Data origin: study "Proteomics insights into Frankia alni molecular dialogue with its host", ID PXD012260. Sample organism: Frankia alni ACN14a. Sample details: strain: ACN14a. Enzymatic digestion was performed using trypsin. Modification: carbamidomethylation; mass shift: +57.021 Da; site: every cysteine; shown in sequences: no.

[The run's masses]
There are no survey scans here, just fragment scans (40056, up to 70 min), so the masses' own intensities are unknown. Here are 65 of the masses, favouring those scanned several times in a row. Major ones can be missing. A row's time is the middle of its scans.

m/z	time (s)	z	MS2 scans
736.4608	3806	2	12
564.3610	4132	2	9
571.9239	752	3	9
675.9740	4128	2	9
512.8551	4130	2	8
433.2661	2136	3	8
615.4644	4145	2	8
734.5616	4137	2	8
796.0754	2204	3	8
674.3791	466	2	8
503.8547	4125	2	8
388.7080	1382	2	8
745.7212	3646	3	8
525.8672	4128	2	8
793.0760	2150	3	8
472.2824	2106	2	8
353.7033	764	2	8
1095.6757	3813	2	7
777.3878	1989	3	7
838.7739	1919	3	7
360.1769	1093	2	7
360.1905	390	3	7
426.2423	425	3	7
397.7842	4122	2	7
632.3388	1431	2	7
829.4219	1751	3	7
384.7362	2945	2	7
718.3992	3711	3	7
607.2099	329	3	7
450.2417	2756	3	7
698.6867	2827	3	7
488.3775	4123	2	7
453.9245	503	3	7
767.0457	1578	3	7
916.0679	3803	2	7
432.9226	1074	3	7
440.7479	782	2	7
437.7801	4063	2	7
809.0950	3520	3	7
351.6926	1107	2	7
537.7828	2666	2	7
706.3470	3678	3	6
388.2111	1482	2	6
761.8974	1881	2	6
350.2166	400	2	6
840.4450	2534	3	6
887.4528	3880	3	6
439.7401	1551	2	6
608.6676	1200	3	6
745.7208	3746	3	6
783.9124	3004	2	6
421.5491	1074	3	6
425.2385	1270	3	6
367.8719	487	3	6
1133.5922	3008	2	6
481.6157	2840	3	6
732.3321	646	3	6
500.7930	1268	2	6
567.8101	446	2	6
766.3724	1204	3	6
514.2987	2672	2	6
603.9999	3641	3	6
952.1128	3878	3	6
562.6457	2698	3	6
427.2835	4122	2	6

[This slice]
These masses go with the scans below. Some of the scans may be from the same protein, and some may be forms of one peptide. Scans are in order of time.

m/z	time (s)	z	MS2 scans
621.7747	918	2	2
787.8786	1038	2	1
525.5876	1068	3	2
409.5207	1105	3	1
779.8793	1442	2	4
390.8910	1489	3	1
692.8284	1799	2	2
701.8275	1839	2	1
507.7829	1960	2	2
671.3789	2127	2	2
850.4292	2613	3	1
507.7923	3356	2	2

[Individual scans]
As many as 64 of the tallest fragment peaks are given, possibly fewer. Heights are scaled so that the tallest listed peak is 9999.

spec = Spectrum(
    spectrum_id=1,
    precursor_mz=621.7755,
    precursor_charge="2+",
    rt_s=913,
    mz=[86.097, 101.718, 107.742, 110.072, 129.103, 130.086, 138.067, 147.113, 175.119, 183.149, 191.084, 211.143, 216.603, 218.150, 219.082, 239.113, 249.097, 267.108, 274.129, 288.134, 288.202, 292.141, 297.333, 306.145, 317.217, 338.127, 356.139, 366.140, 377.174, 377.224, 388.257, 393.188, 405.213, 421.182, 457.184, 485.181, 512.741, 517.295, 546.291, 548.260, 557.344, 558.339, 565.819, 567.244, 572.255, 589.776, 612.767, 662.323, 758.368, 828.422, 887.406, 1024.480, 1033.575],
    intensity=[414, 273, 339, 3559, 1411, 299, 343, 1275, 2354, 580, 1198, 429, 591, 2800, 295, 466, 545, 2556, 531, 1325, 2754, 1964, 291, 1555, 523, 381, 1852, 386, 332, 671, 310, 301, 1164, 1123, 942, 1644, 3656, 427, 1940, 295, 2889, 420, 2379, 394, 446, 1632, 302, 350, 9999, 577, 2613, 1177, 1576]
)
Identified fragments:
m/z 175.119: y1
m/z 288.202: y2
m/z 546.291: y4
m/z 758.368: y6
m/z 887.406: y7
m/z 1024.480: y8
m/z 512.741: y8^2
m/z 548.260: y9^2
m/z 219.082: b2
m/z 356.139: b3
m/z 485.181: b4
m/z 292.141: b3-CH4SO
m/z 338.127: b3-H2O
m/z 421.182: b4-CH4SO
m/z 191.084: a2
m/z 457.184: a4
m/z 589.776: precursor-CH4SO^2
m/z 612.767: precursor-H2O^2
m/z 239.113: internal HE-CO
m/z 249.097: internal HE-H2O
m/z 267.108: internal HE
m/z 86.097: imm(L/I)
m/z 110.072: imm(H)
Match: M[+15.9949]AHEPDEELR (99%)
Source protein: Probable allantoicase (alc, Q0RQQ6)

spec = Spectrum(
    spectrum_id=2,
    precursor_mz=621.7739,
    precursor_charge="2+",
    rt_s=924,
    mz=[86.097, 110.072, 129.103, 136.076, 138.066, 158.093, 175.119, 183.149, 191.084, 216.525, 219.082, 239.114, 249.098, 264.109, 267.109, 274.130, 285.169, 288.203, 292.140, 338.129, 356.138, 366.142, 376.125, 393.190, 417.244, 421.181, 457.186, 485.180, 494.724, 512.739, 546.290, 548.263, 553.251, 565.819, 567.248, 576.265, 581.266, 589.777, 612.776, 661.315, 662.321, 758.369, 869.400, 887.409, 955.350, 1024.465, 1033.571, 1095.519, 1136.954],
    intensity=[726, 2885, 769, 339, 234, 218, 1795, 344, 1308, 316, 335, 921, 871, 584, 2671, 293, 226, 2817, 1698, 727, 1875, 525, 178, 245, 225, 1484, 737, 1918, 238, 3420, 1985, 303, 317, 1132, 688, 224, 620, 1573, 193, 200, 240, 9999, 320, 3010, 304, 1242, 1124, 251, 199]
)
Same precursor as scan 1 and at about the same time. Shared peaks include that scan's y1, y2, y4, y6, y7, y8, y8^2 and y9^2.
Identified fragments:
m/z 175.119: y1
m/z 288.203: y2
m/z 417.244: y3
m/z 546.290: y4
m/z 661.315: y5
m/z 758.369: y6
m/z 887.409: y7
m/z 1024.465: y8
m/z 512.739: y8^2
m/z 1095.519: y9
m/z 548.263: y9^2
m/z 219.082: b2
m/z 356.138: b3
m/z 485.180: b4
m/z 955.350: b8
m/z 158.093: y1-NH3
m/z 869.400: y7-H2O
m/z 292.140: b3-CH4SO
m/z 338.129: b3-H2O
m/z 421.181: b4-CH4SO
m/z 191.084: a2
m/z 457.186: a4
m/z 589.777: precursor-CH4SO^2
m/z 612.776: precursor-H2O^2
m/z 239.114: internal HE-CO
m/z 249.098: internal HE-H2O
m/z 267.109: internal HE
m/z 86.097: imm(L/I)
m/z 110.072: imm(H)
Match: M[+15.9949]AHEPDEELR (99%)
Source protein: Probable allantoicase (alc, Q0RQQ6)

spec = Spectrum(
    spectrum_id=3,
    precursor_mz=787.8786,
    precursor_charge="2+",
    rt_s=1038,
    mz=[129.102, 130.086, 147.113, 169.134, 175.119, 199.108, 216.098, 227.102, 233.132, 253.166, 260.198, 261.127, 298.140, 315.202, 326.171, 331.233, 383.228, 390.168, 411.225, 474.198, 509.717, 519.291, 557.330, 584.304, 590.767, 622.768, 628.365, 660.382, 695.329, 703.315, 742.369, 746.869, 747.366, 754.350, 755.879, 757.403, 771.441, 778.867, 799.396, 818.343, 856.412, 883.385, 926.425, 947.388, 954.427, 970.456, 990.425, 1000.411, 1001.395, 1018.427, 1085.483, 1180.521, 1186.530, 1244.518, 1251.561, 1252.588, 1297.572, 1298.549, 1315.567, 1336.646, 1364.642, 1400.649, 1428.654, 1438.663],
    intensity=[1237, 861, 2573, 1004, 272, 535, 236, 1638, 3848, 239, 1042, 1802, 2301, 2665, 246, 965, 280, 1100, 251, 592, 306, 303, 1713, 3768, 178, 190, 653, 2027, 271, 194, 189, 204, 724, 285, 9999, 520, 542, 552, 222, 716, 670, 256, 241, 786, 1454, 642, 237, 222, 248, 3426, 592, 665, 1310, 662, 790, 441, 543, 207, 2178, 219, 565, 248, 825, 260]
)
Identified fragments:
m/z 147.113: y1
m/z 260.198: y2
m/z 331.233: y3
m/z 557.330: y5
m/z 628.365: y6
m/z 757.403: y7
m/z 703.315: b6
m/z 818.343: b7
m/z 947.388: b8
m/z 474.198: b8^2
m/z 1018.427: b9
m/z 509.717: b9^2
m/z 1244.518: b11
m/z 622.768: b11^2
m/z 1315.567: b12
m/z 1428.654: b13
m/z 129.102: y1-H2O
m/z 130.086: y1-NH3
m/z 1400.649: y13-H2O
m/z 754.350: b7-CH4SO
m/z 883.385: b8-CH4SO
m/z 954.427: b9-CH4SO
m/z 1000.411: b9-H2O
m/z 1001.395: b9-NH3
m/z 1180.521: b11-CH4SO
m/z 1251.561: b12-CH4SO
m/z 1298.549: b12-NH3
m/z 1364.642: b13-CH4SO
m/z 990.425: a9
m/z 755.879: precursor-CH4SO^2
m/z 778.867: precursor-H2O^2
m/z 298.140: internal EAP
m/z 411.225: internal PEAI
Match: REQAAM[+15.9949]DEAPEAIK (99%)
Source protein: Probable allantoicase (alc, Q0RQQ6)
Probable co-eluting peptide: M[+15.9949]IETDNGSQPGDPAK/2 at m/z 788.35, with b2 261.127, y3 315.202, b3 390.168, y6 584.304, y8 799.396, y9 856.412, y10 970.456, y11 1085.483, y12 1186.530

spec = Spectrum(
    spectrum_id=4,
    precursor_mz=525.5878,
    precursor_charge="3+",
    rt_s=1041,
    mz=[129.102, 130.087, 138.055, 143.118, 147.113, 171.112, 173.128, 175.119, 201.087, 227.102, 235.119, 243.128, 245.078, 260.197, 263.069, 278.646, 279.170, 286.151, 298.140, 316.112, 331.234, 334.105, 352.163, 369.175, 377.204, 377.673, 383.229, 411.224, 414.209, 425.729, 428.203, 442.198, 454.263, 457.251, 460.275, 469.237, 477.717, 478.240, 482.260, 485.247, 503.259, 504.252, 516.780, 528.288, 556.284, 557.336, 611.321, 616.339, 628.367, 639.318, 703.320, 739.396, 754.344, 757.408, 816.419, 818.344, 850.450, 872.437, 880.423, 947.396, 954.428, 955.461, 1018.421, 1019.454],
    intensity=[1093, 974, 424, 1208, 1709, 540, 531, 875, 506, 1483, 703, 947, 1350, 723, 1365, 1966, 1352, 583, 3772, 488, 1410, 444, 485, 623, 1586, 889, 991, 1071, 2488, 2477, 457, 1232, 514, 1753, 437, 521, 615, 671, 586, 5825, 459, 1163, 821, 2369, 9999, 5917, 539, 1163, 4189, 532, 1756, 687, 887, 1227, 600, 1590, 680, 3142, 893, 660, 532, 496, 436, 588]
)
Same neutral mass as scan 3, at another charge and at about the same time. Recurring here: that scan's b7, b8, b9, y1, y2, y3, y6 and y7.
Identified fragments:
m/z 147.113: y1
m/z 260.197: y2
m/z 331.234: y3
m/z 460.275: y4
m/z 279.170: y5^2
m/z 628.367: y6
m/z 757.408: y7
m/z 872.437: y8
m/z 286.151: b2
m/z 414.209: b3
m/z 485.247: b4
m/z 243.128: b4^2
m/z 556.284: b5
m/z 278.646: b5^2
m/z 703.320: b6
m/z 352.163: b6^2
m/z 818.344: b7
m/z 947.396: b8
m/z 1018.421: b9
m/z 129.102: y1-H2O
m/z 130.087: y1-NH3
m/z 739.396: y7-H2O
m/z 639.318: b6-CH4SO
m/z 754.344: b7-CH4SO
m/z 954.428: b9-CH4SO
m/z 457.251: a4
m/z 528.288: a5
m/z 504.252: precursor-CH4SO^3
m/z 201.087: internal EA
m/z 227.102: internal PE
m/z 245.078: internal DE
m/z 263.069: internal M[+15.9949]D
m/z 298.140: internal EAP
m/z 316.112: internal DEA
m/z 334.105: internal AM[+15.9949]D
m/z 369.175: internal APEA
m/z 411.224: internal PEAI
Match: REQAAM[+15.9949]DEAPEAIK (99%)
Source protein: Probable allantoicase (alc, Q0RQQ6)

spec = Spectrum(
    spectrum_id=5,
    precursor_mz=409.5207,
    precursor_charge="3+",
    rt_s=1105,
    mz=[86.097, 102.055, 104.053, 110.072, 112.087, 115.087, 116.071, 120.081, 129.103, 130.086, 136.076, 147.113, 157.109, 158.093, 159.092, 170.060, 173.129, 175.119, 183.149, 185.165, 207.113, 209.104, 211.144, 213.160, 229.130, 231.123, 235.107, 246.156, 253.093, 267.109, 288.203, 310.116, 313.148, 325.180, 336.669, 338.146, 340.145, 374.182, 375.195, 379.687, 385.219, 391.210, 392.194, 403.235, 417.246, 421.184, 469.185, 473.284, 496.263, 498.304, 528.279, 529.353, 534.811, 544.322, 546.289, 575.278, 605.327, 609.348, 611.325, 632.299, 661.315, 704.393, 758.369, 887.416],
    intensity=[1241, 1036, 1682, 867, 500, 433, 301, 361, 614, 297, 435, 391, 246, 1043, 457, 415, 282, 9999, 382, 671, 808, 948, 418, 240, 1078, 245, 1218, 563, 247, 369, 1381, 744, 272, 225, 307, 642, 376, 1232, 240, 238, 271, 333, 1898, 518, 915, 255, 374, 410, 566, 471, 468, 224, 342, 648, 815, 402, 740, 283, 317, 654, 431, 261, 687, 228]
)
Compared with scan 2, this peptide measures about 15.99 Da lighter. Recurring here: that scan's y1, y2, y3, y4, y5, y6 and y7. Shifted by that mass: that scan's b3 to 340.145, b4 to 469.185.
Identified fragments:
m/z 175.119: y1
m/z 288.203: y2
m/z 417.246: y3
m/z 546.289: y4
m/z 661.315: y5
m/z 758.369: y6
m/z 379.687: y6^2
m/z 887.416: y7
m/z 340.145: b3
m/z 469.185: b4
m/z 157.109: y1-H2O
m/z 158.093: y1-NH3
m/z 528.279: y4-H2O
m/z 209.104: internal AH
m/z 267.109: internal HE
m/z 338.146: internal AHE
m/z 86.097: imm(L/I)
m/z 102.055: imm(E)
m/z 104.053: imm(M)
m/z 110.072: imm(H)
m/z 112.087: imm(R-NH3)
Match: MAHEPDEELR (99%)
Source protein: Probable allantoicase (alc, Q0RQQ6)

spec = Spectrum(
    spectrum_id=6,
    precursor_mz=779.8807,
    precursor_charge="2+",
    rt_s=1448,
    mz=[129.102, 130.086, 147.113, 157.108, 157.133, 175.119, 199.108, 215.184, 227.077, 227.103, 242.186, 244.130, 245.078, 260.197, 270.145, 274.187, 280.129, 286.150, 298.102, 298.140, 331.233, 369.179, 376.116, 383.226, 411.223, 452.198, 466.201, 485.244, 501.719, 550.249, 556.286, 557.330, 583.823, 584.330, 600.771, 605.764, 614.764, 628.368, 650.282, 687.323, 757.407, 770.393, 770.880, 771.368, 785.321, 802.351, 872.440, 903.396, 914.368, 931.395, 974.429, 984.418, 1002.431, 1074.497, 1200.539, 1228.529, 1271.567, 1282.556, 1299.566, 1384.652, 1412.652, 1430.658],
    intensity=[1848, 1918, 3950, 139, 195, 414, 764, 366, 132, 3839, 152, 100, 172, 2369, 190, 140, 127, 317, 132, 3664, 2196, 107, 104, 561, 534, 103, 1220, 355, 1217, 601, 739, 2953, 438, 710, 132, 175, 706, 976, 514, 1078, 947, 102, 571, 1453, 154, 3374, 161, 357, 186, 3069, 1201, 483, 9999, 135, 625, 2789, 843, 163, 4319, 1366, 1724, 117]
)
Relative to scan 4, this peptide measures about 15.99 Da lighter. The peaks in common include that scan's b4, b5, y1, y2, y3, y6, y7 and y8. Moved by the same mass: scan 4's b6 to 687.323, b7 to 802.351, b8 to 931.395, b9 to 1002.431.
Identified fragments:
m/z 147.113: y1
m/z 260.197: y2
m/z 331.233: y3
m/z 557.330: y5
m/z 628.368: y6
m/z 757.407: y7
m/z 872.440: y8
m/z 286.150: b2
m/z 485.244: b4
m/z 556.286: b5
m/z 687.323: b6
m/z 802.351: b7
m/z 931.395: b8
m/z 466.201: b8^2
m/z 1002.431: b9
m/z 501.719: b9^2
m/z 550.249: b10^2
m/z 1228.529: b11
m/z 614.764: b11^2
m/z 1299.566: b12
m/z 650.282: b12^2
m/z 1412.652: b13
m/z 129.102: y1-H2O
m/z 130.086: y1-NH3
m/z 242.186: y2-H2O
m/z 1384.652: y13-H2O
m/z 785.321: b7-NH3
m/z 914.368: b8-NH3
m/z 984.418: b9-H2O
m/z 605.764: b11-H2O^2
m/z 903.396: a8
m/z 974.429: a9
m/z 1200.539: a11
m/z 1271.567: a12
m/z 770.880: precursor-H2O^2
m/z 771.368: precursor-NH3^2
m/z 199.108: internal PE-CO
m/z 227.103: internal PE
m/z 245.078: internal DE
m/z 280.129: internal EAP-H2O
m/z 298.140: internal EAP
m/z 369.179: internal APEA
m/z 376.116: internal MDE
m/z 411.223: internal PEAI
Match: REQAAMDEAPEAIK (99%)
Source protein: Probable allantoicase (alc, Q0RQQ6)

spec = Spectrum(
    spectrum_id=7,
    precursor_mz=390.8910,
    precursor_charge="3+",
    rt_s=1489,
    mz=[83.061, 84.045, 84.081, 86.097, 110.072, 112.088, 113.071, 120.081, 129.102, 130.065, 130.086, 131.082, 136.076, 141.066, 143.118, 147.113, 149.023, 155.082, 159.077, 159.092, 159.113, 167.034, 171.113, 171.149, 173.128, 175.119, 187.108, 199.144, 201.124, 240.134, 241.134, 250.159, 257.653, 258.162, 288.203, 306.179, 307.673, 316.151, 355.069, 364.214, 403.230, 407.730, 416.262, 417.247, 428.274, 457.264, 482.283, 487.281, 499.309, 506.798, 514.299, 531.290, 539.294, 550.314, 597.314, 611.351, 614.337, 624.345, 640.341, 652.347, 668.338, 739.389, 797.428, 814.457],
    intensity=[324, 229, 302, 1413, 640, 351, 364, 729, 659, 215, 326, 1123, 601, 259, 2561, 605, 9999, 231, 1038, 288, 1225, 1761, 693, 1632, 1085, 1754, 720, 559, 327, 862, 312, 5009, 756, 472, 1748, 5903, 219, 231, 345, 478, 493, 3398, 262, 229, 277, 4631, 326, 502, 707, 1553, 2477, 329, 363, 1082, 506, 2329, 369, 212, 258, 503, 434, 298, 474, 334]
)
Identified fragments:
m/z 175.119: y1
m/z 428.274: y3
m/z 499.309: y4
m/z 250.159: y4^2
m/z 614.337: y5
m/z 307.673: y5^2
m/z 364.214: y6^2
m/z 814.457: y7
m/z 407.730: y7^2
m/z 457.264: y8^2
m/z 506.798: y9^2
m/z 550.314: y10^2
m/z 159.077: b2
m/z 482.283: y4-NH3
m/z 597.314: y5-NH3
m/z 797.428: y7-NH3
m/z 141.066: b2-H2O
m/z 240.134: b3-H2O
m/z 131.082: a2
m/z 316.151: internal SLD
m/z 86.097: imm(L/I)
m/z 112.088: imm(R-NH3)
Match: ASVVSLDAPRR (99%)
Source protein: Probable allantoicase (alc, Q0RQQ6)

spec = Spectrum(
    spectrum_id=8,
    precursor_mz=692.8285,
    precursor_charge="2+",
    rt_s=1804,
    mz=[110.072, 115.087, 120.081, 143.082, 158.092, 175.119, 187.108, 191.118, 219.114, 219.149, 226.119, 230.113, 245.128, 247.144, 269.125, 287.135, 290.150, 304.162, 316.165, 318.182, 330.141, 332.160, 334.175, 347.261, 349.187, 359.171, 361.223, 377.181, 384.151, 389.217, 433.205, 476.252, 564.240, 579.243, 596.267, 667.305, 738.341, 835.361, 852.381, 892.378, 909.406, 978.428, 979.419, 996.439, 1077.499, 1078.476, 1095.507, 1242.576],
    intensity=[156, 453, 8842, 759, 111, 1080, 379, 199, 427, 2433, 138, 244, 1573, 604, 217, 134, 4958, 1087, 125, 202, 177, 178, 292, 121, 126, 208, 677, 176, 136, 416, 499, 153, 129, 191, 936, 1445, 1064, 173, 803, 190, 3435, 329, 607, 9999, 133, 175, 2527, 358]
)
Identified fragments:
m/z 175.119: y1
m/z 304.162: y2
m/z 433.205: y3
m/z 596.267: y4
m/z 667.305: y5
m/z 738.341: y6
m/z 852.381: y7
m/z 909.406: y8
m/z 996.439: y9
m/z 1095.507: y10
m/z 1242.576: y11
m/z 143.082: b2
m/z 290.150: b3
m/z 389.217: b4
m/z 476.252: b5
m/z 158.092: y1-NH3
m/z 287.135: y2-NH3
m/z 579.243: y4-NH3
m/z 835.361: y7-NH3
m/z 892.378: y8-NH3
m/z 978.428: y9-H2O
m/z 979.419: y9-NH3
m/z 1077.499: y10-H2O
m/z 1078.476: y10-NH3
m/z 115.087: a2
m/z 361.223: a4
m/z 187.108: internal VS
m/z 191.118: internal AF-CO
m/z 219.114: internal AF
m/z 219.149: internal FV-CO
m/z 247.144: internal FV
m/z 316.165: internal FVS-H2O
m/z 318.182: internal AFV
m/z 330.141: internal SGNA
m/z 334.175: internal FVS
m/z 120.081: imm(F)
Match: AAFVSGNAAYEER (99%)
Source protein: Probable allantoicase (alc, Q0RQQ6)

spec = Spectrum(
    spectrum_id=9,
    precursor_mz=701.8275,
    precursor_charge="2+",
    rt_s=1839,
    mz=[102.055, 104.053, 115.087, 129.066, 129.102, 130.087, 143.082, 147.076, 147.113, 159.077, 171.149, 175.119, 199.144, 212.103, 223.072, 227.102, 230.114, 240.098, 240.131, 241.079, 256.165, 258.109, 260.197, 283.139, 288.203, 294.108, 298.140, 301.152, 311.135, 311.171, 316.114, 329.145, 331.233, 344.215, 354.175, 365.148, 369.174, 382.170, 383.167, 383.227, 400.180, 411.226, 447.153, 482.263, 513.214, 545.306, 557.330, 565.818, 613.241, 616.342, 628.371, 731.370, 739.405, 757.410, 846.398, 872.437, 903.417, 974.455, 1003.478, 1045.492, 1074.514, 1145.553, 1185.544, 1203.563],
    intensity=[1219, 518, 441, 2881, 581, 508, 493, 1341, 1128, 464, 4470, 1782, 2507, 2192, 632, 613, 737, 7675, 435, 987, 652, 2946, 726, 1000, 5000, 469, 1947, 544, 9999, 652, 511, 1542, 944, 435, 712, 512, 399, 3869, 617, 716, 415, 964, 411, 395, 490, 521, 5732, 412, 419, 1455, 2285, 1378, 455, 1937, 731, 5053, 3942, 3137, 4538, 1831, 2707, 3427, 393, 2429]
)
Relative to scan 6, the neutral mass is about 156.11 Da lighter. Shared peaks include scan 6's y1, y2, y3, y5, y6, y7 and y8. Shifted by that mass: that scan's b4 to 329.145 (b3 here), b5 to 400.180 (b4 here).
Identified fragments:
m/z 147.113: y1
m/z 260.197: y2
m/z 331.233: y3
m/z 557.330: y5
m/z 628.371: y6
m/z 757.410: y7
m/z 872.437: y8
m/z 1003.478: y9
m/z 1074.514: y10
m/z 1145.553: y11
m/z 258.109: b2
m/z 329.145: b3
m/z 400.180: b4
m/z 129.102: y1-H2O
m/z 130.087: y1-NH3
m/z 739.405: y7-H2O
m/z 240.098: b2-H2O
m/z 241.079: b2-NH3
m/z 311.135: b3-H2O
m/z 382.170: b4-H2O
m/z 513.214: b5-H2O
m/z 102.055: a1
m/z 230.114: a2
m/z 301.152: a3
m/z 115.087: internal AA-CO
m/z 143.082: internal AA
m/z 227.102: internal PE
m/z 298.140: internal EAP
m/z 316.114: internal DEA
m/z 369.174: internal APEA
m/z 411.226: internal PEAI
m/z 447.153: internal AMDE
m/z 104.053: imm(M)
Match: EQAAMDEAPEAIK (99%)
Source protein: Probable allantoicase (alc, Q0RQQ6)
Probable co-eluting peptide: VVGTAAGDDAAADLR/2 at m/z 701.35, with y1 175.119, b2 199.144, b3 256.165, y2 288.203, y5 545.306, y6 616.342, y7 731.370, y8 846.398, y9 903.417, y10 974.455, y11 1045.492, y13 1203.563

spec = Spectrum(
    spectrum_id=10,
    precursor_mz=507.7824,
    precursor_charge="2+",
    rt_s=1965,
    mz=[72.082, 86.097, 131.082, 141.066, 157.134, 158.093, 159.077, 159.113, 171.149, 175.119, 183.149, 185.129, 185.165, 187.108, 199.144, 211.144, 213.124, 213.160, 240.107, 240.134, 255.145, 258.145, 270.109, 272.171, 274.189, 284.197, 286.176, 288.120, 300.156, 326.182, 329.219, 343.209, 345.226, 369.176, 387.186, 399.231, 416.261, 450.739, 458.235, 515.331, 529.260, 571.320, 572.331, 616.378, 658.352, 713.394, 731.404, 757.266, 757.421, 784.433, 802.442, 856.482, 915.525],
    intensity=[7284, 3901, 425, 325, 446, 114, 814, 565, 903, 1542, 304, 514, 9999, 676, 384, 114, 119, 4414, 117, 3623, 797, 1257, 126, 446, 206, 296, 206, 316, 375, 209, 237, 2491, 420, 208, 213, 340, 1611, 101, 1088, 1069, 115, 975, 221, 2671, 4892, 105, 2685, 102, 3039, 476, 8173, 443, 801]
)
Compared with scan 7, this peptide measures about 156.10 Da lighter. Shared peaks include that scan's b2 and y1. Moved by the same mass: scan 7's y3 to 272.171 (y2 here), y4 to 343.209 (y3 here), y5 to 458.235 (y4 here), y7 to 658.352 (y6 here).
Identified fragments:
m/z 175.119: y1
m/z 272.171: y2
m/z 343.209: y3
m/z 458.235: y4
m/z 571.320: y5
m/z 658.352: y6
m/z 757.421: y7
m/z 856.482: y8
m/z 159.077: b2
m/z 258.145: b3
m/z 158.093: y1-NH3
m/z 255.145: y2-NH3
m/z 326.182: y3-NH3
m/z 141.066: b2-H2O
m/z 240.134: b3-H2O
m/z 131.082: a2
m/z 159.113: internal SV-CO
m/z 171.149: internal VV-CO
m/z 187.108: internal SV
m/z 199.144: internal VV
m/z 286.176: internal SVV
m/z 300.156: internal LDA
m/z 387.186: internal SLDA
m/z 72.082: imm(V)
m/z 86.097: imm(L/I)
Match: ASVVSLDAPR (99%)
Source protein: Probable allantoicase (alc, Q0RQQ6)
Probable co-eluting peptide: VLADTVAAVR/2 at m/z 507.80, with b2 213.160, y2 274.189, b3 284.197, y3 345.226, y4 416.261, y5 515.331, y6 616.378, y7 731.404, y8 802.442, y9 915.525

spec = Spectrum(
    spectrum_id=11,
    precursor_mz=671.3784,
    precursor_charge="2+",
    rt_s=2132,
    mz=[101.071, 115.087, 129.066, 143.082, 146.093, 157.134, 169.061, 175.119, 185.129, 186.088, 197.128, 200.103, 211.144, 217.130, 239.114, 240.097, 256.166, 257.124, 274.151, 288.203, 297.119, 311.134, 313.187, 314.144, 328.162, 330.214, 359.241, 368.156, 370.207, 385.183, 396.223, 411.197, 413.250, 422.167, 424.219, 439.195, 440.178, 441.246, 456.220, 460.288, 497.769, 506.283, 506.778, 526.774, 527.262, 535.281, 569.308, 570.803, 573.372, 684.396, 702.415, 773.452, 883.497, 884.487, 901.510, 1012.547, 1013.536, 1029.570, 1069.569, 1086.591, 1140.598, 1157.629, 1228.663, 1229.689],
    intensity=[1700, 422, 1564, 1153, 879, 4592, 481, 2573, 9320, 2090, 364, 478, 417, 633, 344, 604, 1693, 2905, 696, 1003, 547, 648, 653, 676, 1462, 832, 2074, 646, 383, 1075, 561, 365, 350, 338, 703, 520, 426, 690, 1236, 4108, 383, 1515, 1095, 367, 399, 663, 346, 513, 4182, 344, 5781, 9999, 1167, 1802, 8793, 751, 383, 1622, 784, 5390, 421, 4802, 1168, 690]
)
Identified fragments:
m/z 175.119: y1
m/z 288.203: y2
m/z 359.241: y3
m/z 460.288: y4
m/z 573.372: y5
m/z 702.415: y6
m/z 773.452: y7
m/z 901.510: y8
m/z 1029.570: y9
m/z 1086.591: y10
m/z 1157.629: y11
m/z 1228.663: y12
m/z 185.129: b2
m/z 256.166: b3
m/z 313.187: b4
m/z 441.246: b5
m/z 569.308: b6
m/z 883.497: y8-H2O
m/z 884.487: y8-NH3
m/z 1012.547: y9-NH3
m/z 506.283: y9-H2O^2
m/z 506.778: y9-NH3^2
m/z 1069.569: y10-NH3
m/z 535.281: y10-NH3^2
m/z 1140.598: y11-NH3
m/z 570.803: y11-NH3^2
m/z 424.219: b5-NH3
m/z 157.134: a2
m/z 413.250: a5
m/z 115.087: internal AA-CO
m/z 129.066: internal AG
m/z 143.082: internal AA
m/z 186.088: internal GQ
m/z 200.103: internal QA
m/z 257.124: internal QQ
m/z 314.144: internal GQQ
m/z 328.162: internal QQA
m/z 385.183: internal AGQQ
m/z 101.071: imm(Q)
Match: IAAGQQAEITALR (99%)
Source protein: Probable allantoicase (alc, Q0RQQ6)

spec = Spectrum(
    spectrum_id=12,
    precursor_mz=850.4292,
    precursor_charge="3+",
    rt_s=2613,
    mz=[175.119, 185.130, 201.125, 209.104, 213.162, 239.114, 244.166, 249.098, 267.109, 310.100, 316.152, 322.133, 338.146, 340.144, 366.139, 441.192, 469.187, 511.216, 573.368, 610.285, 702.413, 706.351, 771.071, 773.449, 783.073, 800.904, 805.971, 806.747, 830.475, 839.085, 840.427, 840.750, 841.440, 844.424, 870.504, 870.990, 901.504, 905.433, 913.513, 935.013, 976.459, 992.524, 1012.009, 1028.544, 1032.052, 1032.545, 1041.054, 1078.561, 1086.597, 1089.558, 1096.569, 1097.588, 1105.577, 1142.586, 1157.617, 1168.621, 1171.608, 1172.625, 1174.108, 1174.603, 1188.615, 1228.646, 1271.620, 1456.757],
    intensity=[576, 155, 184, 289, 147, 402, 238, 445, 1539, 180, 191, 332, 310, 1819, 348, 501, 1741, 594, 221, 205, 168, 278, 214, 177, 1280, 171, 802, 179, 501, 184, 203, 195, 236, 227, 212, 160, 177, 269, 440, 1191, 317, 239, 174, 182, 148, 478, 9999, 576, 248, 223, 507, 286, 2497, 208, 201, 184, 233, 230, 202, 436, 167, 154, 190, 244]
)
Compared with scan 11, this peptide measures about 1207.52 Da heavier. Shared peaks include scan 11's y1, y5, y6, y7, y8, y10, y11 and y12.
Identified fragments:
m/z 175.119: y1
m/z 573.368: y5
m/z 702.413: y6
m/z 773.449: y7
m/z 901.504: y8
m/z 1086.597: y10
m/z 1157.617: y11
m/z 1228.646: y12
m/z 805.971: y15^2
m/z 870.504: y16^2
m/z 935.013: y17^2
m/z 992.524: y18^2
m/z 1041.054: y19^2
m/z 1105.577: y20^2
m/z 1174.108: y21^2
m/z 783.073: y21^3
m/z 806.747: y22^3
m/z 340.144: b3
m/z 469.187: b4
m/z 1032.052: y19-H2O^2
m/z 1032.545: y19-NH3^2
m/z 1096.569: y20-H2O^2
m/z 322.133: b3-H2O
m/z 441.192: a4
m/z 844.424: precursor-H2O^3
m/z 185.130: internal IA
m/z 209.104: internal AH
m/z 239.114: internal HE-CO
m/z 249.098: internal HE-H2O
m/z 267.109: internal HE
m/z 338.146: internal AHE
m/z 1174.603: y21^2+i
Match: MAHEPDEELRIAAGQQAEITALR (99%)
Source protein: Probable allantoicase (alc, Q0RQQ6)

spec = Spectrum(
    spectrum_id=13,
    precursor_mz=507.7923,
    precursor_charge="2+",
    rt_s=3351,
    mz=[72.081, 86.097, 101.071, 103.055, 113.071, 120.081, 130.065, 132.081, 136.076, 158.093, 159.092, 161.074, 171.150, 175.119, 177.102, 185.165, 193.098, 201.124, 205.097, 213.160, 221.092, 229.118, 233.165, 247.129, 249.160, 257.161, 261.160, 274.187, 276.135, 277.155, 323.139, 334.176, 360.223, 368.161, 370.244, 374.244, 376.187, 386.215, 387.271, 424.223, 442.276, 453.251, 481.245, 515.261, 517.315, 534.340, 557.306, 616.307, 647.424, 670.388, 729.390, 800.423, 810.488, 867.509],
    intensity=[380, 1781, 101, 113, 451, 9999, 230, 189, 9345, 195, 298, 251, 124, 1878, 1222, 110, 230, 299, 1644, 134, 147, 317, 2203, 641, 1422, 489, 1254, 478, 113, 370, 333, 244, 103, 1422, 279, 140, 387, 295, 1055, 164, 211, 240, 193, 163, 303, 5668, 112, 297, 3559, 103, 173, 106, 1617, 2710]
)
Identified fragments:
m/z 175.119: y1
m/z 274.187: y2
m/z 387.271: y3
m/z 534.340: y4
m/z 647.424: y5
m/z 810.488: y6
m/z 867.509: y7
m/z 205.097: b2
m/z 368.161: b3
m/z 481.245: b4
m/z 158.093: y1-NH3
m/z 257.161: y2-NH3
m/z 370.244: y3-NH3
m/z 517.315: y4-NH3
m/z 177.102: a2
m/z 453.251: a4
m/z 185.165: internal LV-CO
m/z 193.098: internal GY-CO
m/z 213.160: internal LV
m/z 221.092: internal GY
m/z 233.165: internal IF-CO
m/z 249.160: internal YI-CO
m/z 261.160: internal IF
m/z 277.155: internal YI
m/z 334.176: internal GYI
m/z 374.244: internal IFL
m/z 424.223: internal YIF
m/z 72.081: imm(V)
m/z 86.097: imm(L/I)
m/z 120.081: imm(F)
m/z 136.076: imm(Y)
Match: FGYIFLVR (99%)
Source protein: Probable allantoicase (alc, Q0RQQ6)

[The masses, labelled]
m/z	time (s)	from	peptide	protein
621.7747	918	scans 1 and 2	M[+15.9949]AHEPDEELR	alc
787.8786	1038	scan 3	REQAAM[+15.9949]DEAPEAIK	alc
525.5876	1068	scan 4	REQAAM[+15.9949]DEAPEAIK	alc
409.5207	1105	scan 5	MAHEPDEELR	alc
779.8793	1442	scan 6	REQAAMDEAPEAIK	alc
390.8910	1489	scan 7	ASVVSLDAPRR	alc
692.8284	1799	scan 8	AAFVSGNAAYEER	alc
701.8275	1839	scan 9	EQAAMDEAPEAIK	alc
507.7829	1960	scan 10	ASVVSLDAPR	alc
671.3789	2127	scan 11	IAAGQQAEITALR	alc
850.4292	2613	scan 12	MAHEPDEELRIAAGQQAEITALR	alc
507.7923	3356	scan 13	FGYIFLVR	alc

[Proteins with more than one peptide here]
- Scans 1, 2, 3, 4, 5, 6, 7, 8, 9, 10, 11, 12 and 13: 9 peptides of Probable allantoicase (alc, Q0RQQ6). These scans cover residues 438-482 and 499-521 of its 529 residues.